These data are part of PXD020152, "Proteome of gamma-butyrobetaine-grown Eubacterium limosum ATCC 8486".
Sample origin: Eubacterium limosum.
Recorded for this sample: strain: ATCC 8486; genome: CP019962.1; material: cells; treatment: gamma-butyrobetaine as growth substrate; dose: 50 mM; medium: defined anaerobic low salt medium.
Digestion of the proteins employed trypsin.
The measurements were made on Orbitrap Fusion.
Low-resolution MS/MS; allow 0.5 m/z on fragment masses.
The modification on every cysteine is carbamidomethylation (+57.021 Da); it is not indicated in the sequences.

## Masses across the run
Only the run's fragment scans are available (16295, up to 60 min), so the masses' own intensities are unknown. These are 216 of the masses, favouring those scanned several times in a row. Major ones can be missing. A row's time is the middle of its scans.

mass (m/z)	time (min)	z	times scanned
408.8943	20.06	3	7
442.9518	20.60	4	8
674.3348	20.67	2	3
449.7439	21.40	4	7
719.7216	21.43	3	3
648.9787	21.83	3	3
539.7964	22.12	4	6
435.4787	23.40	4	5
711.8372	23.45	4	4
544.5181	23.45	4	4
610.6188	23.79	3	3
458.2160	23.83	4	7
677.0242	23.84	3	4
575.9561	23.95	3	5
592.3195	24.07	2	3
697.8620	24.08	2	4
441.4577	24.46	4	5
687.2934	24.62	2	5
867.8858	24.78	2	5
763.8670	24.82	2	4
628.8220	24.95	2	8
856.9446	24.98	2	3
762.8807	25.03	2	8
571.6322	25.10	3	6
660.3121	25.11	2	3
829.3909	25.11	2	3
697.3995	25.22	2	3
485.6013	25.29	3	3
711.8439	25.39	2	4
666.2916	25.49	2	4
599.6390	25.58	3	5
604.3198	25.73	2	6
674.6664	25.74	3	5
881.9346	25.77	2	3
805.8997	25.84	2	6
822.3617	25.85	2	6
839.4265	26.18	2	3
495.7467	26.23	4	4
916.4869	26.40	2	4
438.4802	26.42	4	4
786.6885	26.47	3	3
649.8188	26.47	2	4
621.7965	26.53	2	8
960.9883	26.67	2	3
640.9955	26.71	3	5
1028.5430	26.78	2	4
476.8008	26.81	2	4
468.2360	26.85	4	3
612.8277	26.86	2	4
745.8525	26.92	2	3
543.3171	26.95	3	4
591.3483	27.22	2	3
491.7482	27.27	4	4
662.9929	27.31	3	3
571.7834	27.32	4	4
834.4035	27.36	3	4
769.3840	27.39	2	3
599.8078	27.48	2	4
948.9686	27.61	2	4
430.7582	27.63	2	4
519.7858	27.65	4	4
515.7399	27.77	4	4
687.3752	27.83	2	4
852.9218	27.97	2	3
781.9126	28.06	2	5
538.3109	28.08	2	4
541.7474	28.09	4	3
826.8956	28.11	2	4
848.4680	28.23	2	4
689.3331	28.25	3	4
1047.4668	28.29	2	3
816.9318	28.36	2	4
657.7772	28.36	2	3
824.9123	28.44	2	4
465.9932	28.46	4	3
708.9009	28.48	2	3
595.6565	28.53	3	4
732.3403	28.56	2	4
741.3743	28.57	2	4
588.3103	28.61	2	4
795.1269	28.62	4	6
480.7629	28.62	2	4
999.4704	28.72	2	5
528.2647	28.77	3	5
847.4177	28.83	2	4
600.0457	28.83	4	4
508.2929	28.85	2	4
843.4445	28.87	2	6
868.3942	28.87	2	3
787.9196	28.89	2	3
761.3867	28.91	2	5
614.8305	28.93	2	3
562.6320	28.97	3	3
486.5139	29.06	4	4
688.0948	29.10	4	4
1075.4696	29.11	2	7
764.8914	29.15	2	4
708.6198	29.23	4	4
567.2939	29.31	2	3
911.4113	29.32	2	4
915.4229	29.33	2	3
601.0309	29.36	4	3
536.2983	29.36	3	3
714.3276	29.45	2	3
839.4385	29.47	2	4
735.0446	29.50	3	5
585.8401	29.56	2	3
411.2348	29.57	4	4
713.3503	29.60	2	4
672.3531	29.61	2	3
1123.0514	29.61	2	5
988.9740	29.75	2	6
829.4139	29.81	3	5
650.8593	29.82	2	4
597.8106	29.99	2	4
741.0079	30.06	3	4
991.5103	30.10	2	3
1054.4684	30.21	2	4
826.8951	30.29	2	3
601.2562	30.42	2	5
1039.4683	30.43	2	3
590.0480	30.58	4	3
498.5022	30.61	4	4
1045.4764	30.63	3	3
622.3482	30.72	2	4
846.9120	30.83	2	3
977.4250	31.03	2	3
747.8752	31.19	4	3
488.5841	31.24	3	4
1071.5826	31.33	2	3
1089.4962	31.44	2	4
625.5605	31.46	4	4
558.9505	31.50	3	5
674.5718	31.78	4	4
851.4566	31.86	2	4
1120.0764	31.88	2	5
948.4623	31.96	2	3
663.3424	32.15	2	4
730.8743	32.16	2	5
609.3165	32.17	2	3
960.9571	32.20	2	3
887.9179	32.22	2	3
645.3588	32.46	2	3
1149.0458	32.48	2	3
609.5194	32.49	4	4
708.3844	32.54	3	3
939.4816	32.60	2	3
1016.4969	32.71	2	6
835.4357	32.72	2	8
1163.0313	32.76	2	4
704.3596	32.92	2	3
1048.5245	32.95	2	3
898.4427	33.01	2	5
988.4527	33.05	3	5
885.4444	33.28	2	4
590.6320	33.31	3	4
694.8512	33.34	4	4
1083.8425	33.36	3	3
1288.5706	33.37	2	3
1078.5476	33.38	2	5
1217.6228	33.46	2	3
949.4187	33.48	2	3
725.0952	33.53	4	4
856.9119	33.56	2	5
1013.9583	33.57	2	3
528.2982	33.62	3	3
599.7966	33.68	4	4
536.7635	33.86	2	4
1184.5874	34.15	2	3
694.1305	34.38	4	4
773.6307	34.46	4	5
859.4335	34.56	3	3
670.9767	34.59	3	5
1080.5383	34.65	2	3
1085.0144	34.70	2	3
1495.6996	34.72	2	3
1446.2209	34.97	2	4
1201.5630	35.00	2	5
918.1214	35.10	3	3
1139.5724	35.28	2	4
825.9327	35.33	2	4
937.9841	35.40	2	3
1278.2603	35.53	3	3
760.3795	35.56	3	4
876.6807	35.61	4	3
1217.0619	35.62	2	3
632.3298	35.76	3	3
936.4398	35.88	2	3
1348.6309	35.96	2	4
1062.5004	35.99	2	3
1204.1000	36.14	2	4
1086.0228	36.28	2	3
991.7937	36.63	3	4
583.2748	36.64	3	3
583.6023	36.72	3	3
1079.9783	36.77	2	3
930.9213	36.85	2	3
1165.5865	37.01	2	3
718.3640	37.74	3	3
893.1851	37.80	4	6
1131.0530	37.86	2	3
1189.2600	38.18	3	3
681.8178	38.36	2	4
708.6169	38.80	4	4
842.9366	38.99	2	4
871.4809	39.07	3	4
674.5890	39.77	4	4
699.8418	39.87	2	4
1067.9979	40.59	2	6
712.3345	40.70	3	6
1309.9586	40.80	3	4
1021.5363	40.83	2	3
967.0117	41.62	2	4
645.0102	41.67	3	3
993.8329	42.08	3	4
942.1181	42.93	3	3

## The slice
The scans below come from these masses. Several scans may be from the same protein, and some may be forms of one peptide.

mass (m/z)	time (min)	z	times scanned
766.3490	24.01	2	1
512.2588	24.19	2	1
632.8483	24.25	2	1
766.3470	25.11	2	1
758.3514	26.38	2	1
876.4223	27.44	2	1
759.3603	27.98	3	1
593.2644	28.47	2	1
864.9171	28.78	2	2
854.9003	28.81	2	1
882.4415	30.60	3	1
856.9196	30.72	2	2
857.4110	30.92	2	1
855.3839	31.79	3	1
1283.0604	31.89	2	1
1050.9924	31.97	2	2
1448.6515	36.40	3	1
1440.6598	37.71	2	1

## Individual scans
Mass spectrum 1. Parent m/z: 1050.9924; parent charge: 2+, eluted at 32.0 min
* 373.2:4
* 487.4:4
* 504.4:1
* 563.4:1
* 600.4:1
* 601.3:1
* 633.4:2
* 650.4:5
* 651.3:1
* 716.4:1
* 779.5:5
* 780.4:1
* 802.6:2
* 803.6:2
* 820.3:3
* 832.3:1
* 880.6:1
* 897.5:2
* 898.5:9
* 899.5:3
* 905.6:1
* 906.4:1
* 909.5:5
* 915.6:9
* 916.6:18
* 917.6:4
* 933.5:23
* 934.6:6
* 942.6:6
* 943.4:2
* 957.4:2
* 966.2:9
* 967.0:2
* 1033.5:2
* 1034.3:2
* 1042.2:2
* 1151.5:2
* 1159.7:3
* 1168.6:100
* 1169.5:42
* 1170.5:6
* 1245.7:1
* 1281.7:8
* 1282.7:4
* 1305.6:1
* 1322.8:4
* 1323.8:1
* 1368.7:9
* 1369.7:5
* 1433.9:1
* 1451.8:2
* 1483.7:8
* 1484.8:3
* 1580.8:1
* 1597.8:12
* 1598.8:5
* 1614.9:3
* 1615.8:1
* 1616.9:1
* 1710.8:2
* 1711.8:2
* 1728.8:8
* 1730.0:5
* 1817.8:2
Suggested sequence: GLLGYNDSLPEYEYNPEK (very strong)
Peak identities:
* 373.2:4 y3
* 487.4:4 y4
* 504.4:1 unassigned
* 563.4:1 unassigned
* 600.4:1 b6-H2O
* 601.3:1 unassigned
* 633.4:2 unassigned
* 650.4:5 y5
* 651.3:1 y5 13C
* 716.4:1 b7-NH3
* 779.5:5 y6
* 780.4:1 y6 13C
* 802.6:2 unassigned
* 803.6:2 b8-NH3
* 820.3:3 b8
* 832.3:1 unassigned
* 880.6:1 unassigned
* 897.5:2 unassigned
* 898.5:9 unassigned
* 899.5:3 unassigned
* 905.6:1 unassigned
* 906.4:1 unassigned
* 909.5:5 y15 2+
* 915.6:9 b9-H2O
* 916.6:18 b9-NH3
* 917.6:4 b9-NH3 13C
* 933.5:23 b9
* 934.6:6 b9 13C
* 942.6:6 y7
* 943.4:2 y7 13C
* 957.4:2 unassigned
* 966.2:9 y16 2+
* 967.0:2 unassigned
* 1033.5:2 unassigned
* 1034.3:2 unassigned
* 1042.2:2 precursor-H2O 2+
* 1151.5:2 unassigned
* 1159.7:3 b11
* 1168.6:100 y9
* 1169.5:42 y9 13C
* 1170.5:6 unassigned
* 1245.7:1 unassigned
* 1281.7:8 y10
* 1282.7:4 y10 13C
* 1305.6:1 unassigned
* 1322.8:4 b12
* 1323.8:1 b12 13C
* 1368.7:9 y11
* 1369.7:5 y11 13C
* 1433.9:1 unassigned
* 1451.8:2 b13
* 1483.7:8 y12
* 1484.8:3 y12 13C
* 1580.8:1 unassigned
* 1597.8:12 y13
* 1598.8:5 y13 13C
* 1614.9:3 b14
* 1615.8:1 b14 13C
* 1616.9:1 unassigned
* 1710.8:2 b15-H2O
* 1711.8:2 unassigned
* 1728.8:8 b15
* 1730.0:5 b15 13C
* 1817.8:2 y15

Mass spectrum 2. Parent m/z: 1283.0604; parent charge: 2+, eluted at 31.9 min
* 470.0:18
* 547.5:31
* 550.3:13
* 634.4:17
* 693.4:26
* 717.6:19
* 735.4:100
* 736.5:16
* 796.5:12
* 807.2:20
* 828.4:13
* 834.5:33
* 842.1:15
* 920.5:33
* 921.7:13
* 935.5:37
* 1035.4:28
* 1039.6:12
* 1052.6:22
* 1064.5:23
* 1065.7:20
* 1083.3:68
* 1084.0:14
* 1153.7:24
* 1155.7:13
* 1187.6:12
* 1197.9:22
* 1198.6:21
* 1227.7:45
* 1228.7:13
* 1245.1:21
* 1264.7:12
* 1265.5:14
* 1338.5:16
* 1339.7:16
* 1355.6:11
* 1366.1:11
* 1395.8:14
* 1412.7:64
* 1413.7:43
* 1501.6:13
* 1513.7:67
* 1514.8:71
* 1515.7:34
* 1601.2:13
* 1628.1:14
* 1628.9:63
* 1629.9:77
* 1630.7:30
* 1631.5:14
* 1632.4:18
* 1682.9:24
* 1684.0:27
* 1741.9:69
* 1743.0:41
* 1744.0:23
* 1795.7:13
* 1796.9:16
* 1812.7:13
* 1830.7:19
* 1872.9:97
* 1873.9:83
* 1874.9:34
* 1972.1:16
Suggested sequence: GNCDFVMLDTGQYETVTSN[+0.9840]DAVK (strong)
Peak identities:
* 470.0:18 unassigned
* 547.5:31 y5
* 550.3:13 unassigned
* 634.4:17 y6
* 693.4:26 b6
* 717.6:19 unassigned
* 735.4:100 y7
* 736.5:16 y7 13C
* 796.5:12 unassigned
* 807.2:20 b7-NH3
* 828.4:13 unassigned
* 834.5:33 y8
* 842.1:15 unassigned
* 920.5:33 b8-NH3
* 921.7:13 unassigned
* 935.5:37 y9
* 1035.4:28 b9-NH3
* 1039.6:12 unassigned
* 1052.6:22 b9
* 1064.5:23 y10
* 1065.7:20 unassigned
* 1083.3:68 unassigned
* 1084.0:14 unassigned
* 1153.7:24 b10
* 1155.7:13 unassigned
* 1187.6:12 unassigned
* 1197.9:22 y21 2+
* 1198.6:21 unassigned
* 1227.7:45 y11
* 1228.7:13 y11 13C
* 1245.1:21 unassigned
* 1264.7:12 unassigned
* 1265.5:14 unassigned
* 1338.5:16 b12
* 1339.7:16 b12 13C
* 1355.6:11 y12
* 1366.1:11 unassigned
* 1395.8:14 y13-NH3
* 1412.7:64 y13
* 1413.7:43 y13 13C
* 1501.6:13 b13
* 1513.7:67 y14
* 1514.8:71 y14 13C
* 1515.7:34 unassigned
* 1601.2:13 unassigned
* 1628.1:14 unassigned
* 1628.9:63 y15
* 1629.9:77 y15 13C
* 1630.7:30 unassigned
* 1631.5:14 unassigned
* 1632.4:18 unassigned
* 1682.9:24 unassigned
* 1684.0:27 unassigned
* 1741.9:69 y16
* 1743.0:41 y16 13C
* 1744.0:23 unassigned
* 1795.7:13 unassigned
* 1796.9:16 unassigned
* 1812.7:13 unassigned
* 1830.7:19 b16
* 1872.9:97 y17
* 1873.9:83 y17 13C
* 1874.9:34 unassigned
* 1972.1:16 y18

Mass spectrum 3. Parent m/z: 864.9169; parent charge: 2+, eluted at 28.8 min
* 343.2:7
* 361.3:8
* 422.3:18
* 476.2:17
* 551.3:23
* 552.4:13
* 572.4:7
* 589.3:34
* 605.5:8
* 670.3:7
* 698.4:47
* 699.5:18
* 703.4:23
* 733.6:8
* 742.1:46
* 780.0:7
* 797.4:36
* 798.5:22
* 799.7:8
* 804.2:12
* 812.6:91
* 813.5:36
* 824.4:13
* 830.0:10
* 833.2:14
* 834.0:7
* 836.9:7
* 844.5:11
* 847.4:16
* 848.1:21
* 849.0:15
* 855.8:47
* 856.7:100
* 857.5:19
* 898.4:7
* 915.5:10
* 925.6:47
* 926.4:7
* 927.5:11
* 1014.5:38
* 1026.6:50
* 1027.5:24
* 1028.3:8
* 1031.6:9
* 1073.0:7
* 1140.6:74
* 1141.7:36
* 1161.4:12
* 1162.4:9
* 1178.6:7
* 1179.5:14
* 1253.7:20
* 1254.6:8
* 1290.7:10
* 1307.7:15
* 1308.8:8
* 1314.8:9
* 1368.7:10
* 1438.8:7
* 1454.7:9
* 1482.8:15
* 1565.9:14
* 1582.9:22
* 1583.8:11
Suggested sequence: FVNDLNTQVM[+15.9949]EFQK (very strong)
Peak identities:
* 343.2:7 b3-H2O
* 361.3:8 b3
* 422.3:18 y3
* 476.2:17 b4
* 551.3:23 y4
* 552.4:13 unassigned
* 572.4:7 b5-NH3
* 589.3:34 b5
* 605.5:8 unassigned
* 670.3:7 unassigned
* 698.4:47 y5
* 699.5:18 y5 13C
* 703.4:23 b6
* 733.6:8 unassigned
* 742.1:46 y12 2+
* 780.0:7 unassigned
* 797.4:36 y6
* 798.5:22 y6 13C
* 799.7:8 unassigned
* 804.2:12 unassigned
* 812.6:91 unassigned
* 813.5:36 unassigned
* 824.4:13 unassigned
* 830.0:10 unassigned
* 833.2:14 unassigned
* 834.0:7 unassigned
* 836.9:7 unassigned
* 844.5:11 unassigned
* 847.4:16 unassigned
* 848.1:21 unassigned
* 849.0:15 unassigned
* 855.8:47 precursor-H2O 2+
* 856.7:100 unassigned
* 857.5:19 unassigned
* 898.4:7 unassigned
* 915.5:10 b8-NH3
* 925.6:47 y7
* 926.4:7 unassigned
* 927.5:11 unassigned
* 1014.5:38 unassigned
* 1026.6:50 y8
* 1027.5:24 y8 13C
* 1028.3:8 unassigned
* 1031.6:9 b9
* 1073.0:7 unassigned
* 1140.6:74 y9
* 1141.7:36 y9 13C
* 1161.4:12 unassigned
* 1162.4:9 unassigned
* 1178.6:7 b10
* 1179.5:14 unassigned
* 1253.7:20 y10
* 1254.6:8 y10 13C
* 1290.7:10 b11-NH3
* 1307.7:15 b11
* 1308.8:8 b11 13C
* 1314.8:9 unassigned
* 1368.7:10 y11
* 1438.8:7 unassigned
* 1454.7:9 b12
* 1482.8:15 y12
* 1565.9:14 unassigned
* 1582.9:22 b13
* 1583.8:11 b13 13C

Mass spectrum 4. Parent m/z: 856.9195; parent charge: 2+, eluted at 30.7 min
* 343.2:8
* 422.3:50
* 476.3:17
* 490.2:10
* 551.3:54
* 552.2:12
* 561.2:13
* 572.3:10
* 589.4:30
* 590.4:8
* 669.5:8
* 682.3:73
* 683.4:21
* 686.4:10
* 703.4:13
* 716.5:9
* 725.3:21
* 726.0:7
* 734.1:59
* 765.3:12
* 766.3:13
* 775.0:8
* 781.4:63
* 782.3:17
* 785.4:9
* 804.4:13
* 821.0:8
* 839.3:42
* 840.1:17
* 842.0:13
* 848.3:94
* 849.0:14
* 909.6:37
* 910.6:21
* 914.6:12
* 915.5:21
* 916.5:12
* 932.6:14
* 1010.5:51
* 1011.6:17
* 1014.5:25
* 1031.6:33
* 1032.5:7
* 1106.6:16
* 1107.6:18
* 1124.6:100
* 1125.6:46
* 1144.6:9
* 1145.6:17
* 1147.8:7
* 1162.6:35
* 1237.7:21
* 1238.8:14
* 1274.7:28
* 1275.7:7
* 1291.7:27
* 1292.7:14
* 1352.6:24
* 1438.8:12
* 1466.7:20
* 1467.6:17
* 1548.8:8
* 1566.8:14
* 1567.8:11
Relative to scan 3, this peptide measures about 15.99 Da lighter. Recurring here: scan 3's b4, b5, b6, b9, y3 and y4. Moved by the same mass: scan 3's b10 to 1162.6, b11 to 1291.7, b12 to 1438.8, b13 to 1566.8, y5 to 682.3.
Suggested sequence: FVNDLNTQVMEFQK (very strong)
Peak identities:
* 343.2:8 b3-H2O
* 422.3:50 y3
* 476.3:17 b4
* 490.2:10 unassigned
* 551.3:54 y4
* 552.2:12 y4 13C
* 561.2:13 unassigned
* 572.3:10 b5-NH3
* 589.4:30 b5
* 590.4:8 b5 13C
* 669.5:8 unassigned
* 682.3:73 y5
* 683.4:21 y5 13C
* 686.4:10 b6-NH3
* 703.4:13 b6
* 716.5:9 unassigned
* 725.3:21 unassigned
* 726.0:7 unassigned
* 734.1:59 y12 2+
* 765.3:12 unassigned
* 766.3:13 unassigned
* 775.0:8 unassigned
* 781.4:63 y6
* 782.3:17 y6 13C
* 785.4:9 unassigned
* 804.4:13 b7
* 821.0:8 unassigned
* 839.3:42 unassigned
* 840.1:17 unassigned
* 842.0:13 unassigned
* 848.3:94 precursor-H2O 2+
* 849.0:14 unassigned
* 909.6:37 y7
* 910.6:21 y7 13C
* 914.6:12 unassigned
* 915.5:21 b8-NH3
* 916.5:12 b8-NH3 13C
* 932.6:14 b8
* 1010.5:51 y8
* 1011.6:17 y8 13C
* 1014.5:25 b9-NH3
* 1031.6:33 b9
* 1032.5:7 b9 13C
* 1106.6:16 unassigned
* 1107.6:18 y9-NH3
* 1124.6:100 y9
* 1125.6:46 y9 13C
* 1144.6:9 b10-H2O
* 1145.6:17 b10-NH3
* 1147.8:7 unassigned
* 1162.6:35 b10
* 1237.7:21 y10
* 1238.8:14 y10 13C
* 1274.7:28 b11-NH3
* 1275.7:7 b11-NH3 13C
* 1291.7:27 b11
* 1292.7:14 b11 13C
* 1352.6:24 y11
* 1438.8:12 b12
* 1466.7:20 y12
* 1467.6:17 y12 13C
* 1548.8:8 unassigned
* 1566.8:14 b13
* 1567.8:11 b13 13C

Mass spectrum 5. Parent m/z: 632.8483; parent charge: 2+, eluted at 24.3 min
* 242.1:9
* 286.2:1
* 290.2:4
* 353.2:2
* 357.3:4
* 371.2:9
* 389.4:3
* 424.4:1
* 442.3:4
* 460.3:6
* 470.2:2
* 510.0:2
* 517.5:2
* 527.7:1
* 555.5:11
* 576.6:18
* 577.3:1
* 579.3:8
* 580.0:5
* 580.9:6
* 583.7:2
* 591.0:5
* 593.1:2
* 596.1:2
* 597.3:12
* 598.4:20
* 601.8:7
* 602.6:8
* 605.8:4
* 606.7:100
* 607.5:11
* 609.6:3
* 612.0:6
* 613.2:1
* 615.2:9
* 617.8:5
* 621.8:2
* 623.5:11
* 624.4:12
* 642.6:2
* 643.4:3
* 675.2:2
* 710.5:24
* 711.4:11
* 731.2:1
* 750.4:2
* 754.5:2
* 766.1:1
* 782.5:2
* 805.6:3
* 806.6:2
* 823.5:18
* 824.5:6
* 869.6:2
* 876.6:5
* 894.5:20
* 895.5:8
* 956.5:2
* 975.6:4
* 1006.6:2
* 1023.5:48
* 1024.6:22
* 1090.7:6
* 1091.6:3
Suggested sequence: IKEALSYAVDR (very strong)
Peak identities:
* 242.1:9 b2
* 286.2:1 unassigned
* 290.2:4 y2
* 353.2:2 b3-H2O
* 357.3:4 unassigned
* 371.2:9 b3
* 389.4:3 unassigned
* 424.4:1 unassigned
* 442.3:4 unassigned
* 460.3:6 y4
* 470.2:2 unassigned
* 510.0:2 unassigned
* 517.5:2 unassigned
* 527.7:1 unassigned
* 555.5:11 b5
* 576.6:18 y10 2+
* 577.3:1 unassigned
* 579.3:8 unassigned
* 580.0:5 unassigned
* 580.9:6 unassigned
* 583.7:2 unassigned
* 591.0:5 unassigned
* 593.1:2 unassigned
* 596.1:2 unassigned
* 597.3:12 unassigned
* 598.4:20 unassigned
* 601.8:7 unassigned
* 602.6:8 unassigned
* 605.8:4 unassigned
* 606.7:100 unassigned
* 607.5:11 unassigned
* 609.6:3 unassigned
* 612.0:6 unassigned
* 613.2:1 unassigned
* 615.2:9 unassigned
* 617.8:5 unassigned
* 621.8:2 unassigned
* 623.5:11 y5
* 624.4:12 unassigned
* 642.6:2 unassigned
* 643.4:3 unassigned
* 675.2:2 unassigned
* 710.5:24 y6
* 711.4:11 y6 13C
* 731.2:1 unassigned
* 750.4:2 unassigned
* 754.5:2 unassigned
* 766.1:1 unassigned
* 782.5:2 unassigned
* 805.6:3 b7
* 806.6:2 b7 13C
* 823.5:18 y7
* 824.5:6 y7 13C
* 869.6:2 unassigned
* 876.6:5 b8
* 894.5:20 y8
* 895.5:8 y8 13C
* 956.5:2 unassigned
* 975.6:4 b9
* 1006.6:2 unassigned
* 1023.5:48 y9
* 1024.6:22 y9 13C
* 1090.7:6 b10
* 1091.6:3 b10 13C

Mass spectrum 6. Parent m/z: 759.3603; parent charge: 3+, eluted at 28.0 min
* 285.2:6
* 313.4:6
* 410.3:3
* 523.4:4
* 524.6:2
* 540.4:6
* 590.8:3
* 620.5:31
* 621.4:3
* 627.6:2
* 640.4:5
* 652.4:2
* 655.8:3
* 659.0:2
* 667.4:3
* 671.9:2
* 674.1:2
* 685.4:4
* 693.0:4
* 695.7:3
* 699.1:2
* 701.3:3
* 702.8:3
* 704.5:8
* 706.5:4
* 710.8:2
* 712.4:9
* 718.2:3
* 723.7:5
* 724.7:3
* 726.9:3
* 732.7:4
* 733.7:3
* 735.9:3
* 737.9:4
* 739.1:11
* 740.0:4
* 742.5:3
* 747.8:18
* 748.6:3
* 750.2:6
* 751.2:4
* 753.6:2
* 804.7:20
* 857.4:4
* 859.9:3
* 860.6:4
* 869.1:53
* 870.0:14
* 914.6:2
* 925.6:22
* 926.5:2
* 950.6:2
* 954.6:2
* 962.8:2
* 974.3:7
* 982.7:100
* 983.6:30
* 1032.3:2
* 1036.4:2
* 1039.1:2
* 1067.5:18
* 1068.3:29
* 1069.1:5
Suggested sequence: AAGINIELSQVDHAGYNDM[+15.9949]NK (very strong)
Peak identities:
* 285.2:6 unassigned
* 313.4:6 b4
* 410.3:3 b5-NH3
* 523.4:4 unassigned
* 524.6:2 unassigned
* 540.4:6 b6
* 590.8:3 unassigned
* 620.5:31 unassigned
* 621.4:3 unassigned
* 627.6:2 unassigned
* 640.4:5 y11 2+
* 652.4:2 unassigned
* 655.8:3 unassigned
* 659.0:2 unassigned
* 667.4:3 unassigned
* 671.9:2 unassigned
* 674.1:2 unassigned
* 685.4:4 unassigned
* 693.0:4 unassigned
* 695.7:3 unassigned
* 699.1:2 unassigned
* 701.3:3 unassigned
* 702.8:3 unassigned
* 704.5:8 y12 2+
* 706.5:4 unassigned
* 710.8:2 unassigned
* 712.4:9 y19 3+
* 718.2:3 unassigned
* 723.7:5 unassigned
* 724.7:3 unassigned
* 726.9:3 unassigned
* 732.7:4 unassigned
* 733.7:3 unassigned
* 735.9:3 unassigned
* 737.9:4 unassigned
* 739.1:11 b15 2+ or y13-H2O 2+
* 740.0:4 unassigned
* 742.5:3 unassigned
* 747.8:18 y13 2+
* 748.6:3 unassigned
* 750.2:6 unassigned
* 751.2:4 unassigned
* 753.6:2 unassigned
* 804.7:20 y14 2+
* 857.4:4 y7
* 859.9:3 unassigned
* 860.6:4 unassigned
* 869.1:53 y15 2+
* 870.0:14 unassigned
* 914.6:2 unassigned
* 925.6:22 y16 2+
* 926.5:2 unassigned
* 950.6:2 unassigned
* 954.6:2 unassigned
* 962.8:2 unassigned
* 974.3:7 unassigned
* 982.7:100 y17 2+
* 983.6:30 unassigned
* 1032.3:2 unassigned
* 1036.4:2 unassigned
* 1039.1:2 unassigned
* 1067.5:18 y19 2+
* 1068.3:29 unassigned
* 1069.1:5 unassigned

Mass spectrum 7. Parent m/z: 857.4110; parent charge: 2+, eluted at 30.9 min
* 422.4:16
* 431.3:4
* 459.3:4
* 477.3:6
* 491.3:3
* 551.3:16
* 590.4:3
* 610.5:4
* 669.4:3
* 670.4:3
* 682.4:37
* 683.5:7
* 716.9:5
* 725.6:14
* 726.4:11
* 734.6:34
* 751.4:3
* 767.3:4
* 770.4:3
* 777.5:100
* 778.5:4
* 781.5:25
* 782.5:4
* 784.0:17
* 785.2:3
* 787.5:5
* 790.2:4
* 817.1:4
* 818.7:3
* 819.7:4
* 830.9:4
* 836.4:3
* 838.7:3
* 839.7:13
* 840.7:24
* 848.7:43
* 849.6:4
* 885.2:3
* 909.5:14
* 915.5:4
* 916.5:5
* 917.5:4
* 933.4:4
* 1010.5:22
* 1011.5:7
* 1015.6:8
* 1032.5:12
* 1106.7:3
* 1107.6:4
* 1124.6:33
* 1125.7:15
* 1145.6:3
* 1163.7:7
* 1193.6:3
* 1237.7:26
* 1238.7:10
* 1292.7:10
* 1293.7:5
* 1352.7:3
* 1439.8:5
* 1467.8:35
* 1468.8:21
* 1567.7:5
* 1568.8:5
Relative to scan 4, this peptide measures about 0.98 Da heavier. Shared peaks include that scan's y4, y5, y6, y7, y8, y9, y10 and y11.
Suggested sequence: FVN[+0.9840]DLNTQVMEFQK (very strong)
Peak identities:
* 422.4:16 y3
* 431.3:4 unassigned
* 459.3:4 b4-H2O
* 477.3:6 b4
* 491.3:3 unassigned
* 551.3:16 y4
* 590.4:3 b5
* 610.5:4 unassigned
* 669.4:3 unassigned
* 670.4:3 unassigned
* 682.4:37 y5
* 683.5:7 y5 13C
* 716.9:5 unassigned
* 725.6:14 y12-H2O 2+
* 726.4:11 unassigned
* 734.6:34 y12 2+
* 751.4:3 unassigned
* 767.3:4 unassigned
* 770.4:3 unassigned
* 777.5:100 a7
* 778.5:4 unassigned
* 781.5:25 y6
* 782.5:4 y6 13C
* 784.0:17 y13 2+
* 785.2:3 unassigned
* 787.5:5 b7-H2O
* 790.2:4 unassigned
* 817.1:4 unassigned
* 818.7:3 unassigned
* 819.7:4 unassigned
* 830.9:4 unassigned
* 836.4:3 unassigned
* 838.7:3 unassigned
* 839.7:13 unassigned
* 840.7:24 unassigned
* 848.7:43 precursor-H2O 2+
* 849.6:4 unassigned
* 885.2:3 unassigned
* 909.5:14 y7
* 915.5:4 b8-H2O
* 916.5:5 b8-NH3
* 917.5:4 b8-NH3 13C
* 933.4:4 b8
* 1010.5:22 y8
* 1011.5:7 y8 13C
* 1015.6:8 b9-NH3
* 1032.5:12 b9
* 1106.7:3 y9-H2O
* 1107.6:4 y9-NH3
* 1124.6:33 y9
* 1125.7:15 y9 13C
* 1145.6:3 b10-H2O
* 1163.7:7 b10
* 1193.6:3 unassigned
* 1237.7:26 y10
* 1238.7:10 y10 13C
* 1292.7:10 b11
* 1293.7:5 b11 13C
* 1352.7:3 y11
* 1439.8:5 b12
* 1467.8:35 y12
* 1468.8:21 y12 13C
* 1567.7:5 b13
* 1568.8:5 b13 13C

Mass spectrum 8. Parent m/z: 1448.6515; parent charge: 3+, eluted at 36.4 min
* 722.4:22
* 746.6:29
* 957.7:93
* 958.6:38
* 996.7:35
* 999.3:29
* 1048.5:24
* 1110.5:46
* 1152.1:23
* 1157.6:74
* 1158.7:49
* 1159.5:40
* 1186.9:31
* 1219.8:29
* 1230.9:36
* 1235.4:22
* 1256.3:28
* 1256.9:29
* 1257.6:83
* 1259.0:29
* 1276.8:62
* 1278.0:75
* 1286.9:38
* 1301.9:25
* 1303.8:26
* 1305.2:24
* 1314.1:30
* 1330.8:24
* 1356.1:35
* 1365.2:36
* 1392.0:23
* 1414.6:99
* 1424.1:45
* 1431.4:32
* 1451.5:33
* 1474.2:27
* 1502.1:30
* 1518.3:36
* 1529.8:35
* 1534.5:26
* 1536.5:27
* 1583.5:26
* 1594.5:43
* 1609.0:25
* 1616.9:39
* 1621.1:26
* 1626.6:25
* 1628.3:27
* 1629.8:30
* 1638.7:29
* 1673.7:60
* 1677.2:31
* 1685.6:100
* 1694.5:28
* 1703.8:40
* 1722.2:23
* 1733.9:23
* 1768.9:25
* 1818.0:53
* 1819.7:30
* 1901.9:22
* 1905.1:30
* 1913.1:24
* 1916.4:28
Suggested sequence: not identified

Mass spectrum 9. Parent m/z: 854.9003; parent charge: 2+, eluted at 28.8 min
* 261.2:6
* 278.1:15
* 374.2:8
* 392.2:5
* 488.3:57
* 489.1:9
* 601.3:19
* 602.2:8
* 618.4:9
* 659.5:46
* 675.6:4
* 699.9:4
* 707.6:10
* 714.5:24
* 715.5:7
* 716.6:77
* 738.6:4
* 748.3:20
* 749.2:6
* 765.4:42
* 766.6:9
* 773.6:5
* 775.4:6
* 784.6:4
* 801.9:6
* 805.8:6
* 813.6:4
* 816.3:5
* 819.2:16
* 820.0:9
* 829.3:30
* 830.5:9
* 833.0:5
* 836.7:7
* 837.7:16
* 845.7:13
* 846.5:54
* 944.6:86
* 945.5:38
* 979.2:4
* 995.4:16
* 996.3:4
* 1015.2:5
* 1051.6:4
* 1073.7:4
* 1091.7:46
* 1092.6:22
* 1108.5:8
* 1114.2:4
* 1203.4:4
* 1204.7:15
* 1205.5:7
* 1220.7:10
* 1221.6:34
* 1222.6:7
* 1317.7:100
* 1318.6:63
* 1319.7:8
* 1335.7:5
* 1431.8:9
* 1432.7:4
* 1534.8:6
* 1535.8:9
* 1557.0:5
Suggested sequence: YNNPEFN[+0.9840]DLINQAR (strong)
Peak identities:
* 261.2:6 b2-NH3
* 278.1:15 b2
* 374.2:8 unassigned
* 392.2:5 b3
* 488.3:57 y4
* 489.1:9 unassigned
* 601.3:19 y5 or b5-NH3
* 602.2:8 unassigned
* 618.4:9 b5
* 659.5:46 y11 2+
* 675.6:4 unassigned
* 699.9:4 unassigned
* 707.6:10 y12-H2O 2+
* 714.5:24 y6
* 715.5:7 y6 13C
* 716.6:77 y12 2+
* 738.6:4 unassigned
* 748.3:20 b6-NH3
* 749.2:6 b6-NH3 13C
* 765.4:42 b6
* 766.6:9 unassigned
* 773.6:5 y13 2+
* 775.4:6 unassigned
* 784.6:4 unassigned
* 801.9:6 unassigned
* 805.8:6 unassigned
* 813.6:4 unassigned
* 816.3:5 unassigned
* 819.2:16 unassigned
* 820.0:9 unassigned
* 829.3:30 y7
* 830.5:9 unassigned
* 833.0:5 unassigned
* 836.7:7 unassigned
* 837.7:16 unassigned
* 845.7:13 precursor-H2O 2+
* 846.5:54 unassigned
* 944.6:86 y8
* 945.5:38 y8 13C
* 979.2:4 unassigned
* 995.4:16 b8
* 996.3:4 b8 13C
* 1015.2:5 unassigned
* 1051.6:4 unassigned
* 1073.7:4 y9-H2O
* 1091.7:46 y9
* 1092.6:22 y9 13C
* 1108.5:8 b9
* 1114.2:4 unassigned
* 1203.4:4 unassigned
* 1204.7:15 b10-NH3
* 1205.5:7 unassigned
* 1220.7:10 y10
* 1221.6:34 b10
* 1222.6:7 b10 13C
* 1317.7:100 y11
* 1318.6:63 y11 13C
* 1319.7:8 unassigned
* 1335.7:5 b11
* 1431.8:9 y12
* 1432.7:4 y12 13C
* 1534.8:6 b13
* 1535.8:9 unassigned
* 1557.0:5 unassigned

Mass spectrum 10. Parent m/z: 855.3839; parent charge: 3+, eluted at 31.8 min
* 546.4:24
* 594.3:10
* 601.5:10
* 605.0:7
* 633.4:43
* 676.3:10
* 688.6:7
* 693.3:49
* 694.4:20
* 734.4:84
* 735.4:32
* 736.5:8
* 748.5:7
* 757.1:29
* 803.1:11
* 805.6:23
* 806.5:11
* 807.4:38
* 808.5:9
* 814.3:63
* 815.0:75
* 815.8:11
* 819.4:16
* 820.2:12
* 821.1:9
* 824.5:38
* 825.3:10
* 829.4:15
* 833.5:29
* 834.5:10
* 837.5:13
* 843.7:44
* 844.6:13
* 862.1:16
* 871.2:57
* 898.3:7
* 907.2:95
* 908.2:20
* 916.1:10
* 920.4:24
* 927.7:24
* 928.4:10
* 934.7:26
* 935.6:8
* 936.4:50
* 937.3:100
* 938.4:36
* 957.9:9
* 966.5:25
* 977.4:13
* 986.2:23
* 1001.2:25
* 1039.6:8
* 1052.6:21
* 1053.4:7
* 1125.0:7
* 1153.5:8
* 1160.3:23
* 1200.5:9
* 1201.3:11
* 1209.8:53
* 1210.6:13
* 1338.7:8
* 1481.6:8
Against scan 2, this peptide measures about 0.98 Da lighter. Recurring here: that scan's b6, b9, b10 and b12.
Suggested sequence: GNCDFVMLDTGQYETVTSNDAVK (very strong)
Peak identities:
* 546.4:24 y5
* 594.3:10 b5
* 601.5:10 unassigned
* 605.0:7 y11-H2O 2+
* 633.4:43 y6
* 676.3:10 b6-NH3
* 688.6:7 unassigned
* 693.3:49 b6
* 694.4:20 b6 13C
* 734.4:84 y7
* 735.4:32 y7 13C
* 736.5:8 unassigned
* 748.5:7 unassigned
* 757.1:29 y14 2+
* 803.1:11 unassigned
* 805.6:23 y15-H2O 2+
* 806.5:11 unassigned
* 807.4:38 unassigned
* 808.5:9 unassigned
* 814.3:63 y15 2+
* 815.0:75 unassigned
* 815.8:11 unassigned
* 819.4:16 unassigned
* 820.2:12 unassigned
* 821.1:9 unassigned
* 824.5:38 b7
* 825.3:10 unassigned
* 829.4:15 unassigned
* 833.5:29 y8
* 834.5:10 y8 13C
* 837.5:13 unassigned
* 843.7:44 unassigned
* 844.6:13 unassigned
* 862.1:16 unassigned
* 871.2:57 y16 2+
* 898.3:7 unassigned
* 907.2:95 b16-H2O 2+
* 908.2:20 unassigned
* 916.1:10 b16 2+
* 920.4:24 b8-NH3
* 927.7:24 unassigned
* 928.4:10 unassigned
* 934.7:26 y9
* 935.6:8 y9 13C
* 936.4:50 y17 2+
* 937.3:100 unassigned
* 938.4:36 unassigned
* 957.9:9 unassigned
* 966.5:25 b17 2+
* 977.4:13 unassigned
* 986.2:23 y18 2+
* 1001.2:25 b18-H2O 2+
* 1039.6:8 unassigned
* 1052.6:21 b9
* 1053.4:7 b9 13C
* 1125.0:7 unassigned
* 1153.5:8 b10
* 1160.3:23 b21 2+
* 1200.5:9 unassigned
* 1201.3:11 unassigned
* 1209.8:53 b22 2+
* 1210.6:13 unassigned
* 1338.7:8 b12
* 1481.6:8 unassigned

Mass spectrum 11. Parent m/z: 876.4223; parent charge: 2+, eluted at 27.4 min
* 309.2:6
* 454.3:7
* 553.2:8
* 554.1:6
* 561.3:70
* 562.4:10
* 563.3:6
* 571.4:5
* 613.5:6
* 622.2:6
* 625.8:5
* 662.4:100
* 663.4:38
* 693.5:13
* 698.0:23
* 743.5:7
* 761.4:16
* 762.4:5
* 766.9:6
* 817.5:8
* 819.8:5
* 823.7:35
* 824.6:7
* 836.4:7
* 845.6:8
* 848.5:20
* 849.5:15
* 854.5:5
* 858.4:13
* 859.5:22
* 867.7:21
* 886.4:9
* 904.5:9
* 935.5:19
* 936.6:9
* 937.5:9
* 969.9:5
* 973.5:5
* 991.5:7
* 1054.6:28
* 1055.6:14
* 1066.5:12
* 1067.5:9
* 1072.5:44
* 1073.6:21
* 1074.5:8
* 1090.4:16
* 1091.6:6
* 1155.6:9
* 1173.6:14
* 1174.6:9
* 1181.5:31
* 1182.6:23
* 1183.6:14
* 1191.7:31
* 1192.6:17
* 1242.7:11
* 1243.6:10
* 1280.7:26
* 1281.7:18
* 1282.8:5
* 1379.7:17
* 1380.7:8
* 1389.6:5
Suggested sequence: EGSVVVDMSSVTPTESK (very strong)
Peak identities:
* 309.2:6 unassigned
* 454.3:7 b5-H2O
* 553.2:8 unassigned
* 554.1:6 unassigned
* 561.3:70 y5
* 562.4:10 y5 13C
* 563.3:6 unassigned
* 571.4:5 b6
* 613.5:6 unassigned
* 622.2:6 unassigned
* 625.8:5 unassigned
* 662.4:100 y6
* 663.4:38 y6 13C
* 693.5:13 unassigned
* 698.0:23 unassigned
* 743.5:7 y7-H2O
* 761.4:16 y7
* 762.4:5 y7 13C
* 766.9:6 unassigned
* 817.5:8 b8
* 819.8:5 unassigned
* 823.7:35 unassigned
* 824.6:7 unassigned
* 836.4:7 unassigned
* 845.6:8 unassigned
* 848.5:20 y8
* 849.5:15 unassigned
* 854.5:5 unassigned
* 858.4:13 unassigned
* 859.5:22 unassigned
* 867.7:21 precursor-H2O 2+
* 886.4:9 b9-H2O
* 904.5:9 b9
* 935.5:19 y9
* 936.6:9 y9 13C
* 937.5:9 unassigned
* 969.9:5 unassigned
* 973.5:5 b10-H2O
* 991.5:7 b10
* 1054.6:28 unassigned
* 1055.6:14 unassigned
* 1066.5:12 y10
* 1067.5:9 y10 13C
* 1072.5:44 b11-H2O
* 1073.6:21 b11-H2O 13C
* 1074.5:8 unassigned
* 1090.4:16 b11
* 1091.6:6 unassigned
* 1155.6:9 unassigned
* 1173.6:14 b12-H2O
* 1174.6:9 b12-H2O 13C
* 1181.5:31 y11
* 1182.6:23 y11 13C
* 1183.6:14 unassigned
* 1191.7:31 b12
* 1192.6:17 b12 13C
* 1242.7:11 unassigned
* 1243.6:10 unassigned
* 1280.7:26 y12
* 1281.7:18 y12 13C
* 1282.8:5 unassigned
* 1379.7:17 y13
* 1380.7:8 y13 13C
* 1389.6:5 b14

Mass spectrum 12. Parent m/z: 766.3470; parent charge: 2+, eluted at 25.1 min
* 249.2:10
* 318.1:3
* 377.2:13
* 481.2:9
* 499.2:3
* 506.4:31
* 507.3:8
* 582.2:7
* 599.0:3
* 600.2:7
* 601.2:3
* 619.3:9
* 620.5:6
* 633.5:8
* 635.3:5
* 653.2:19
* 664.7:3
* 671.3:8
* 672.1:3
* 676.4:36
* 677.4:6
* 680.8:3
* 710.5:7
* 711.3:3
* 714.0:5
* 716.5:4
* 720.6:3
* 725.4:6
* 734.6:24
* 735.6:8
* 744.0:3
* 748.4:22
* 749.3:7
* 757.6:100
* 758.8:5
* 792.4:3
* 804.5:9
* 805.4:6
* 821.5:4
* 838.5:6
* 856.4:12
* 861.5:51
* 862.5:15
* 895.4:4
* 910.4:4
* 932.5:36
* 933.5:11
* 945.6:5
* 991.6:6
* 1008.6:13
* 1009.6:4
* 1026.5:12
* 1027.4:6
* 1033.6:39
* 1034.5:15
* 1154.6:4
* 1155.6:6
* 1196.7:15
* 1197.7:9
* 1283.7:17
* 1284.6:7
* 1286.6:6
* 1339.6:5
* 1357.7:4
Suggested sequence: M[+15.9949]TSYTAGQGIEMAR (very strong)
Peak identities:
* 249.2:10 b2
* 318.1:3 unassigned
* 377.2:13 y3
* 481.2:9 b4-H2O
* 499.2:3 b4
* 506.4:31 y4
* 507.3:8 y4 13C
* 582.2:7 b5-H2O
* 599.0:3 y11 2+
* 600.2:7 b5
* 601.2:3 b5 13C
* 619.3:9 y5
* 620.5:6 unassigned
* 633.5:8 y12-H2O 2+
* 635.3:5 unassigned
* 653.2:19 b6-H2O
* 664.7:3 unassigned
* 671.3:8 b6
* 672.1:3 b6 13C
* 676.4:36 y6
* 677.4:6 y6 13C
* 680.8:3 unassigned
* 710.5:7 b7-H2O
* 711.3:3 unassigned
* 714.0:5 unassigned
* 716.5:4 unassigned
* 720.6:3 unassigned
* 725.4:6 unassigned
* 734.6:24 unassigned
* 735.6:8 unassigned
* 744.0:3 unassigned
* 748.4:22 unassigned
* 749.3:7 unassigned
* 757.6:100 precursor-H2O 2+
* 758.8:5 unassigned
* 792.4:3 unassigned
* 804.5:9 y7
* 805.4:6 unassigned
* 821.5:4 unassigned
* 838.5:6 b8-H2O
* 856.4:12 b8
* 861.5:51 y8
* 862.5:15 y8 13C
* 895.4:4 b9-H2O
* 910.4:4 unassigned
* 932.5:36 y9
* 933.5:11 y9 13C
* 945.6:5 unassigned
* 991.6:6 unassigned
* 1008.6:13 b10-H2O
* 1009.6:4 unassigned
* 1026.5:12 b10
* 1027.4:6 b10 13C
* 1033.6:39 y10
* 1034.5:15 y10 13C
* 1154.6:4 unassigned
* 1155.6:6 b11
* 1196.7:15 y11
* 1197.7:9 y11 13C
* 1283.7:17 y12
* 1284.6:7 y12 13C
* 1286.6:6 b12
* 1339.6:5 b13-H2O
* 1357.7:4 b13

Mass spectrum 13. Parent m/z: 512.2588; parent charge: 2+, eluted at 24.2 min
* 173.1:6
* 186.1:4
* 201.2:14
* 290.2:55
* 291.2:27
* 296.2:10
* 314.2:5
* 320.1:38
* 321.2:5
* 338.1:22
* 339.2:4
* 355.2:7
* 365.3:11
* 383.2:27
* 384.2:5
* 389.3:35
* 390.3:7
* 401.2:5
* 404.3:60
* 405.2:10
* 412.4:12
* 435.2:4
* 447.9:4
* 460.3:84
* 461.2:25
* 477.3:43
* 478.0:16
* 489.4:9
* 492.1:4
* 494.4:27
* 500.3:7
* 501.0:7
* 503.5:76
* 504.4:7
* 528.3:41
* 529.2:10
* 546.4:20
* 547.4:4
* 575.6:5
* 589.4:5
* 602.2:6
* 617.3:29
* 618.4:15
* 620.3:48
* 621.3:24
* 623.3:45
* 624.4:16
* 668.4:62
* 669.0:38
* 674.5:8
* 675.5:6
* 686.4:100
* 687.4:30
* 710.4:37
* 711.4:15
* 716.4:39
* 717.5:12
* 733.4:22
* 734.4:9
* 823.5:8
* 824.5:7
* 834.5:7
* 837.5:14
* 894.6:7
Against scan 5, the neutral mass is about 241.18 Da lighter. Shared peaks include that scan's y2, y4, y5, y6, y7 and y8. Moved by the same mass: scan 5's b5 to 314.2 (b3 here), b9 to 734.4 (b7 here).
Suggested sequence: EALSYAVDR (very strong)
Peak identities:
* 173.1:6 a2
* 186.1:4 unassigned
* 201.2:14 b2
* 290.2:55 y2
* 291.2:27 unassigned
* 296.2:10 b3-H2O
* 314.2:5 b3
* 320.1:38 unassigned
* 321.2:5 unassigned
* 338.1:22 unassigned
* 339.2:4 unassigned
* 355.2:7 unassigned
* 365.3:11 unassigned
* 383.2:27 b4-H2O
* 384.2:5 b4-H2O 13C
* 389.3:35 y3
* 390.3:7 y3 13C
* 401.2:5 b4
* 404.3:60 unassigned
* 405.2:10 unassigned
* 412.4:12 y7 2+
* 435.2:4 unassigned
* 447.9:4 y8 2+
* 460.3:84 y4
* 461.2:25 y4 13C
* 477.3:43 unassigned
* 478.0:16 unassigned
* 489.4:9 unassigned
* 492.1:4 unassigned
* 494.4:27 unassigned
* 500.3:7 unassigned
* 501.0:7 unassigned
* 503.5:76 precursor-H2O 2+
* 504.4:7 unassigned
* 528.3:41 unassigned
* 529.2:10 unassigned
* 546.4:20 b5-H2O
* 547.4:4 b5-H2O 13C
* 575.6:5 unassigned
* 589.4:5 unassigned
* 602.2:6 unassigned
* 617.3:29 b6-H2O
* 618.4:15 b6-H2O 13C
* 620.3:48 unassigned
* 621.3:24 unassigned
* 623.3:45 y5
* 624.4:16 y5 13C
* 668.4:62 unassigned
* 669.0:38 unassigned
* 674.5:8 unassigned
* 675.5:6 unassigned
* 686.4:100 unassigned
* 687.4:30 unassigned
* 710.4:37 y6
* 711.4:15 y6 13C
* 716.4:39 b7-H2O
* 717.5:12 b7-H2O 13C
* 733.4:22 unassigned
* 734.4:9 b7
* 823.5:8 y7
* 824.5:7 unassigned
* 834.5:7 unassigned
* 837.5:14 unassigned
* 894.6:7 y8

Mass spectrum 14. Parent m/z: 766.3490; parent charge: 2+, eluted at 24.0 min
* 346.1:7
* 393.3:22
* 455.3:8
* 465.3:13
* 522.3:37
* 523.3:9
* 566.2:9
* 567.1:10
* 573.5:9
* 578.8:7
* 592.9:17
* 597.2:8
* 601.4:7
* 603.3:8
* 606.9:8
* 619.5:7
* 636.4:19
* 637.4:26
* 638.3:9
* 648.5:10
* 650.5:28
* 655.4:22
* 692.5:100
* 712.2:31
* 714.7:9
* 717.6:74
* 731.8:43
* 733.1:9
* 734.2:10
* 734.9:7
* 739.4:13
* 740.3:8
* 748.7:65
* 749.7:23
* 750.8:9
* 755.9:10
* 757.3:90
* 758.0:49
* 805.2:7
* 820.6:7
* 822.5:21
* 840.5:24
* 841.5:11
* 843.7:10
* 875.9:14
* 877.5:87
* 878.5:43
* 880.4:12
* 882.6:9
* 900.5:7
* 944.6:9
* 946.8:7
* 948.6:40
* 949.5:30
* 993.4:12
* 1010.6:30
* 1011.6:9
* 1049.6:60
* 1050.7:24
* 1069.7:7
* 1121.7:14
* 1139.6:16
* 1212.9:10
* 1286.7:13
Suggested sequence: MTSYTAGQGIEM[+15.9949]AR (very strong)
Peak identities:
* 346.1:7 unassigned
* 393.3:22 y3
* 455.3:8 a4
* 465.3:13 b4-H2O
* 522.3:37 y4
* 523.3:9 y4 13C
* 566.2:9 unassigned
* 567.1:10 unassigned
* 573.5:9 unassigned
* 578.8:7 unassigned
* 592.9:17 unassigned
* 597.2:8 unassigned
* 601.4:7 unassigned
* 603.3:8 unassigned
* 606.9:8 y11 2+
* 619.5:7 unassigned
* 636.4:19 unassigned
* 637.4:26 b6-H2O
* 638.3:9 b6-H2O 13C
* 648.5:10 unassigned
* 650.5:28 y12 2+
* 655.4:22 b6
* 692.5:100 y6
* 712.2:31 unassigned
* 714.7:9 unassigned
* 717.6:74 unassigned
* 731.8:43 unassigned
* 733.1:9 unassigned
* 734.2:10 unassigned
* 734.9:7 unassigned
* 739.4:13 unassigned
* 740.3:8 unassigned
* 748.7:65 unassigned
* 749.7:23 unassigned
* 750.8:9 unassigned
* 755.9:10 unassigned
* 757.3:90 precursor-H2O 2+
* 758.0:49 unassigned
* 805.2:7 unassigned
* 820.6:7 y7
* 822.5:21 b8-H2O
* 840.5:24 b8
* 841.5:11 b8 13C
* 843.7:10 unassigned
* 875.9:14 unassigned
* 877.5:87 y8
* 878.5:43 y8 13C
* 880.4:12 b9-NH3
* 882.6:9 unassigned
* 900.5:7 unassigned
* 944.6:9 unassigned
* 946.8:7 unassigned
* 948.6:40 y9
* 949.5:30 y9 13C
* 993.4:12 unassigned
* 1010.6:30 b10
* 1011.6:9 b10 13C
* 1049.6:60 y10
* 1050.7:24 y10 13C
* 1069.7:7 unassigned
* 1121.7:14 b11-H2O
* 1139.6:16 b11
* 1212.9:10 unassigned
* 1286.7:13 b12

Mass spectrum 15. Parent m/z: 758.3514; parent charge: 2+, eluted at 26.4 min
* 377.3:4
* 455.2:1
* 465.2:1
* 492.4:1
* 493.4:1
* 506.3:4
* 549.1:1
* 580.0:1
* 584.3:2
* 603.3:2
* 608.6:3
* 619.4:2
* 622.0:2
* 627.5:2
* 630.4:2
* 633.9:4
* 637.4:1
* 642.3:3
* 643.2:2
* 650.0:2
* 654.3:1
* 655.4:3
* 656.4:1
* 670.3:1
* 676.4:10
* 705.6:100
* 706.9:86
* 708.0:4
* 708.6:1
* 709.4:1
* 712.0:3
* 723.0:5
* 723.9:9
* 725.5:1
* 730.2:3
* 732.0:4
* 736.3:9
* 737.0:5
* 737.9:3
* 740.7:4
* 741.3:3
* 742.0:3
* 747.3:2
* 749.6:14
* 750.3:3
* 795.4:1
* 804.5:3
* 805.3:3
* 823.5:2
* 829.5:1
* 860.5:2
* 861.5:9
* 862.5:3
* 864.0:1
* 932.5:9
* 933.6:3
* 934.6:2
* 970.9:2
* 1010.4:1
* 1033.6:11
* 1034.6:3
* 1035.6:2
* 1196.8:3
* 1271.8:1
Compared with scan 12, the neutral mass is about 15.99 Da lighter. The peaks in common include scan 12's y4, y5, y6, y7, y8, y9, y10 and y11. Moved by the same mass: scan 12's b5 to 584.3, b6 to 655.4.
Suggested sequence: MTSYTAGQGIEMAR (very strong)
Peak identities:
* 377.3:4 y3
* 455.2:1 unassigned
* 465.2:1 unassigned
* 492.4:1 unassigned
* 493.4:1 unassigned
* 506.3:4 y4
* 549.1:1 unassigned
* 580.0:1 unassigned
* 584.3:2 b5
* 603.3:2 unassigned
* 608.6:3 unassigned
* 619.4:2 y5
* 622.0:2 unassigned
* 627.5:2 unassigned
* 630.4:2 unassigned
* 633.9:4 unassigned
* 637.4:1 unassigned
* 642.3:3 unassigned
* 643.2:2 unassigned
* 650.0:2 unassigned
* 654.3:1 unassigned
* 655.4:3 b6
* 656.4:1 unassigned
* 670.3:1 unassigned
* 676.4:10 y6
* 705.6:100 unassigned
* 706.9:86 unassigned
* 708.0:4 unassigned
* 708.6:1 unassigned
* 709.4:1 unassigned
* 712.0:3 unassigned
* 723.0:5 unassigned
* 723.9:9 unassigned
* 725.5:1 unassigned
* 730.2:3 unassigned
* 732.0:4 unassigned
* 736.3:9 unassigned
* 737.0:5 unassigned
* 737.9:3 unassigned
* 740.7:4 unassigned
* 741.3:3 unassigned
* 742.0:3 unassigned
* 747.3:2 unassigned
* 749.6:14 precursor-H2O 2+
* 750.3:3 unassigned
* 795.4:1 unassigned
* 804.5:3 y7
* 805.3:3 unassigned
* 823.5:2 unassigned
* 829.5:1 unassigned
* 860.5:2 unassigned
* 861.5:9 y8
* 862.5:3 y8 13C
* 864.0:1 unassigned
* 932.5:9 y9
* 933.6:3 y9 13C
* 934.6:2 unassigned
* 970.9:2 unassigned
* 1010.4:1 unassigned
* 1033.6:11 y10
* 1034.6:3 y10 13C
* 1035.6:2 unassigned
* 1196.8:3 y11
* 1271.8:1 unassigned

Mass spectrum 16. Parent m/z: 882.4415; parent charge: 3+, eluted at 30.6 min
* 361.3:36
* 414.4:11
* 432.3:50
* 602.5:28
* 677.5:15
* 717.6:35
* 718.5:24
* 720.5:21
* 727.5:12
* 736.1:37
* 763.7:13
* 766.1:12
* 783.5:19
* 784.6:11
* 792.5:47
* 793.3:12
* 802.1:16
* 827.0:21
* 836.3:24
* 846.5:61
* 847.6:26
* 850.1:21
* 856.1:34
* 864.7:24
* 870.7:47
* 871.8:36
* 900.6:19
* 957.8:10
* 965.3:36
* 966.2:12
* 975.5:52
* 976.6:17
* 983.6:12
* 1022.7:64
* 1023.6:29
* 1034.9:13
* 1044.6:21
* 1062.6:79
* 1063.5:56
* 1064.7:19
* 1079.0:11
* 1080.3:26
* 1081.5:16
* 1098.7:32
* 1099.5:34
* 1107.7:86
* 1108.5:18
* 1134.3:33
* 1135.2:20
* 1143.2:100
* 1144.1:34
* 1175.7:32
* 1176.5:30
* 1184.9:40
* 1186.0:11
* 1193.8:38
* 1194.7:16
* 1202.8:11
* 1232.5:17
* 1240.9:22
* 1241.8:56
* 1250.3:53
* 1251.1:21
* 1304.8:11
Suggested sequence: ELTEKPGETLNEELSEEDGLATIK (very strong)
Peak identities:
* 361.3:36 y3
* 414.4:11 y4-H2O
* 432.3:50 y4
* 602.5:28 y6
* 677.5:15 unassigned
* 717.6:35 y13 2+ or y7
* 718.5:24 unassigned
* 720.5:21 unassigned
* 727.5:12 unassigned
* 736.1:37 b13 2+
* 763.7:13 unassigned
* 766.1:12 unassigned
* 783.5:19 b14-H2O 2+
* 784.6:11 unassigned
* 792.5:47 b14 2+
* 793.3:12 unassigned
* 802.1:16 y22 3+
* 827.0:21 b15-H2O 2+
* 836.3:24 b15 2+
* 846.5:61 y8
* 847.6:26 y8 13C
* 850.1:21 unassigned
* 856.1:34 unassigned
* 864.7:24 unassigned
* 870.7:47 unassigned
* 871.8:36 unassigned
* 900.6:19 b16 2+
* 957.8:10 unassigned
* 965.3:36 b17 2+
* 966.2:12 unassigned
* 975.5:52 y9
* 976.6:17 y9 13C
* 983.6:12 unassigned
* 1022.7:64 b18 2+
* 1023.6:29 unassigned
* 1034.9:13 unassigned
* 1044.6:21 y10-H2O
* 1062.6:79 y10
* 1063.5:56 y10 13C
* 1064.7:19 unassigned
* 1079.0:11 unassigned
* 1080.3:26 unassigned
* 1081.5:16 unassigned
* 1098.7:32 b10
* 1099.5:34 unassigned
* 1107.7:86 b20 2+
* 1108.5:18 unassigned
* 1134.3:33 unassigned
* 1135.2:20 unassigned
* 1143.2:100 b21 2+
* 1144.1:34 unassigned
* 1175.7:32 y11
* 1176.5:30 unassigned
* 1184.9:40 unassigned
* 1186.0:11 unassigned
* 1193.8:38 b22 2+
* 1194.7:16 unassigned
* 1202.8:11 unassigned
* 1232.5:17 unassigned
* 1240.9:22 unassigned
* 1241.8:56 unassigned
* 1250.3:53 b23 2+
* 1251.1:21 unassigned
* 1304.8:11 y12

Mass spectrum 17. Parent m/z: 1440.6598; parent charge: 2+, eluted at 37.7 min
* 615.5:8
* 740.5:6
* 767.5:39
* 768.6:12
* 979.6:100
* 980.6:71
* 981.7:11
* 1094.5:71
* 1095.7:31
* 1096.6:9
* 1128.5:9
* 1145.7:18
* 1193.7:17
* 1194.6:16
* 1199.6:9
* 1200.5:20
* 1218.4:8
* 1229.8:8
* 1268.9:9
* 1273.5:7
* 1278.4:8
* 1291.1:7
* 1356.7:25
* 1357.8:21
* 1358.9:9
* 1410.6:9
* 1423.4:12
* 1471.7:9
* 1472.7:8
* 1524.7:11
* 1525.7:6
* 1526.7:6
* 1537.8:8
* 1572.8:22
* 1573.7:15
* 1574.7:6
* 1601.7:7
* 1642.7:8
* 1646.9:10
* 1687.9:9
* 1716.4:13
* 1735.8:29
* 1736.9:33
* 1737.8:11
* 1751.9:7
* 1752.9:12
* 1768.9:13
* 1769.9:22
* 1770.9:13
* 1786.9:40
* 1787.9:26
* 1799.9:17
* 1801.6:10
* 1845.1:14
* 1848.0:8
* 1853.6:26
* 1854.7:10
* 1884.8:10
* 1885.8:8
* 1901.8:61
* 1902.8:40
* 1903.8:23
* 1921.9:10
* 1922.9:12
Suggested sequence: SGSLNLSVSNWYTDYVDPDGMIYQR (strong)
Peak identities:
* 615.5:8 unassigned
* 740.5:6 b8-H2O
* 767.5:39 y6
* 768.6:12 y6 13C
* 979.6:100 y8
* 980.6:71 y8 13C
* 981.7:11 unassigned
* 1094.5:71 y9
* 1095.7:31 y9 13C
* 1096.6:9 unassigned
* 1128.5:9 b11-NH3
* 1145.7:18 b11
* 1193.7:17 y10
* 1194.6:16 y10 13C
* 1199.6:9 unassigned
* 1200.5:20 unassigned
* 1218.4:8 unassigned
* 1229.8:8 unassigned
* 1268.9:9 y21 2+
* 1273.5:7 unassigned
* 1278.4:8 unassigned
* 1291.1:7 unassigned
* 1356.7:25 y11
* 1357.8:21 y11 13C
* 1358.9:9 unassigned
* 1410.6:9 unassigned
* 1423.4:12 unassigned
* 1471.7:9 y12
* 1472.7:8 y12 13C
* 1524.7:11 b14
* 1525.7:6 b14 13C
* 1526.7:6 unassigned
* 1537.8:8 unassigned
* 1572.8:22 y13
* 1573.7:15 y13 13C
* 1574.7:6 unassigned
* 1601.7:7 unassigned
* 1642.7:8 unassigned
* 1646.9:10 unassigned
* 1687.9:9 b15
* 1716.4:13 unassigned
* 1735.8:29 y14
* 1736.9:33 y14 13C
* 1737.8:11 unassigned
* 1751.9:7 unassigned
* 1752.9:12 unassigned
* 1768.9:13 b16-H2O
* 1769.9:22 b16-NH3
* 1770.9:13 b16-NH3 13C
* 1786.9:40 b16
* 1787.9:26 b16 13C
* 1799.9:17 unassigned
* 1801.6:10 unassigned
* 1845.1:14 unassigned
* 1848.0:8 unassigned
* 1853.6:26 unassigned
* 1854.7:10 unassigned
* 1884.8:10 unassigned
* 1885.8:8 unassigned
* 1901.8:61 b17
* 1902.8:40 b17 13C
* 1903.8:23 unassigned
* 1921.9:10 y15
* 1922.9:12 y15 13C

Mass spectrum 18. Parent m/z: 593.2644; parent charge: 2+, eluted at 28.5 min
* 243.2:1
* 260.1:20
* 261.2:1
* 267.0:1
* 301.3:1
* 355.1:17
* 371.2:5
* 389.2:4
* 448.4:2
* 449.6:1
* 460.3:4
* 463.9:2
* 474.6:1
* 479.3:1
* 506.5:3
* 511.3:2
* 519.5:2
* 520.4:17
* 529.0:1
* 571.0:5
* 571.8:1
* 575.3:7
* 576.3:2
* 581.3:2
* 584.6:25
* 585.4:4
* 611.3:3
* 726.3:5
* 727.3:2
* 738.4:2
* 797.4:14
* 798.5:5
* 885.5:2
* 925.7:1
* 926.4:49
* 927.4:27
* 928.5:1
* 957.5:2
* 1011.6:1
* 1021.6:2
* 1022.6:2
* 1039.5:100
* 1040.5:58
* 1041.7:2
Suggested sequence: YHFYDAELQ (very strong)
Peak identities:
* 243.2:1 unassigned
* 260.1:20 y2
* 261.2:1 unassigned
* 267.0:1 unassigned
* 301.3:1 unassigned
* 355.1:17 unassigned
* 371.2:5 y3-H2O
* 389.2:4 y3
* 448.4:2 unassigned
* 449.6:1 unassigned
* 460.3:4 y4
* 463.9:2 unassigned
* 474.6:1 unassigned
* 479.3:1 unassigned
* 506.5:3 unassigned
* 511.3:2 unassigned
* 519.5:2 unassigned
* 520.4:17 b8 2+
* 529.0:1 unassigned
* 571.0:5 unassigned
* 571.8:1 unassigned
* 575.3:7 y5
* 576.3:2 y5 13C
* 581.3:2 unassigned
* 584.6:25 precursor-H2O 2+
* 585.4:4 unassigned
* 611.3:3 b4
* 726.3:5 b5
* 727.3:2 b5 13C
* 738.4:2 y6
* 797.4:14 b6
* 798.5:5 b6 13C
* 885.5:2 y7
* 925.7:1 unassigned
* 926.4:49 b7
* 927.4:27 b7 13C
* 928.5:1 unassigned
* 957.5:2 unassigned
* 1011.6:1 unassigned
* 1021.6:2 unassigned
* 1022.6:2 unassigned
* 1039.5:100 b8
* 1040.5:58 b8 13C
* 1041.7:2 unassigned

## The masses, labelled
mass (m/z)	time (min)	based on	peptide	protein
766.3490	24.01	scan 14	MTSYTAGQGIEM[+15.9949]AR	Solute-binding protein family 5 domain-containing protein (A0AAC9QU12)
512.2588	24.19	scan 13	EALSYAVDR	Solute-binding protein family 5 domain-containing protein (A0AAC9QU12)
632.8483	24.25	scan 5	IKEALSYAVDR	Solute-binding protein family 5 domain-containing protein (A0AAC9QU12)
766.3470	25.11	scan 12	M[+15.9949]TSYTAGQGIEMAR	Solute-binding protein family 5 domain-containing protein (A0AAC9QU12)
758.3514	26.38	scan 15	MTSYTAGQGIEMAR	Solute-binding protein family 5 domain-containing protein (A0AAC9QU12)
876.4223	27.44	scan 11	EGSVVVDMSSVTPTESK	2-hydroxy-3-oxopropionate reductase (A0AAC9QWB3)
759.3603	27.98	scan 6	AAGINIELSQVDHAGYNDM[+15.9949]NK	Solute-binding protein family 5 domain-containing protein (A0AAC9QU12)
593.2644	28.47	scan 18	YHFYDAELQ	Solute-binding protein family 5 domain-containing protein (A0AAC9QU12)
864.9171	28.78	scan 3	FVNDLNTQVM[+15.9949]EFQK	Solute-binding protein family 5 domain-containing protein (A0AAC9QU12)
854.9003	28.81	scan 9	YNNPEFN[+0.9840]DLINQAR	Solute-binding protein family 5 domain-containing protein (A0AAC9QU12)
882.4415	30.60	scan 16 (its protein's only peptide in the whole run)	ELTEKPGETLNEELSEEDGLATIK	MurR/RpiR family transcriptional regulator (A0AAC9QS00) (rests on one peptide)
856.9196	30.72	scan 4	FVNDLNTQVMEFQK	Solute-binding protein family 5 domain-containing protein (A0AAC9QU12)
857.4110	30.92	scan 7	FVN[+0.9840]DLNTQVMEFQK	Solute-binding protein family 5 domain-containing protein (A0AAC9QU12)
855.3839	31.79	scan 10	GNCDFVMLDTGQYETVTSNDAVK	Solute-binding protein family 5 domain-containing protein (A0AAC9QU12)
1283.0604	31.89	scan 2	GNCDFVMLDTGQYETVTSN[+0.9840]DAVK	Solute-binding protein family 5 domain-containing protein (A0AAC9QU12)
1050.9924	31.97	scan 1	GLLGYNDSLPEYEYNPEK	Solute-binding protein family 5 domain-containing protein (A0AAC9QU12)
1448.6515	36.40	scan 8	not assigned	-
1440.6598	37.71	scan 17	SGSLNLSVSNWYTDYVDPDGMIYQR	Solute-binding protein family 5 domain-containing protein (A0AAC9QU12)

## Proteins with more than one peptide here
- Scans 1, 2, 3, 4, 5, 6, 7, 9, 10, 12, 13, 14, 15, 17 and 18: 10 peptides of Solute-binding protein family 5 domain-containing protein (B2M23_08295, A0AAC9QU12). These scans cover residues 210-223, 241-277, 303-313, 335-352, 392-437, 450-463 and 516-524 of its 524 residues.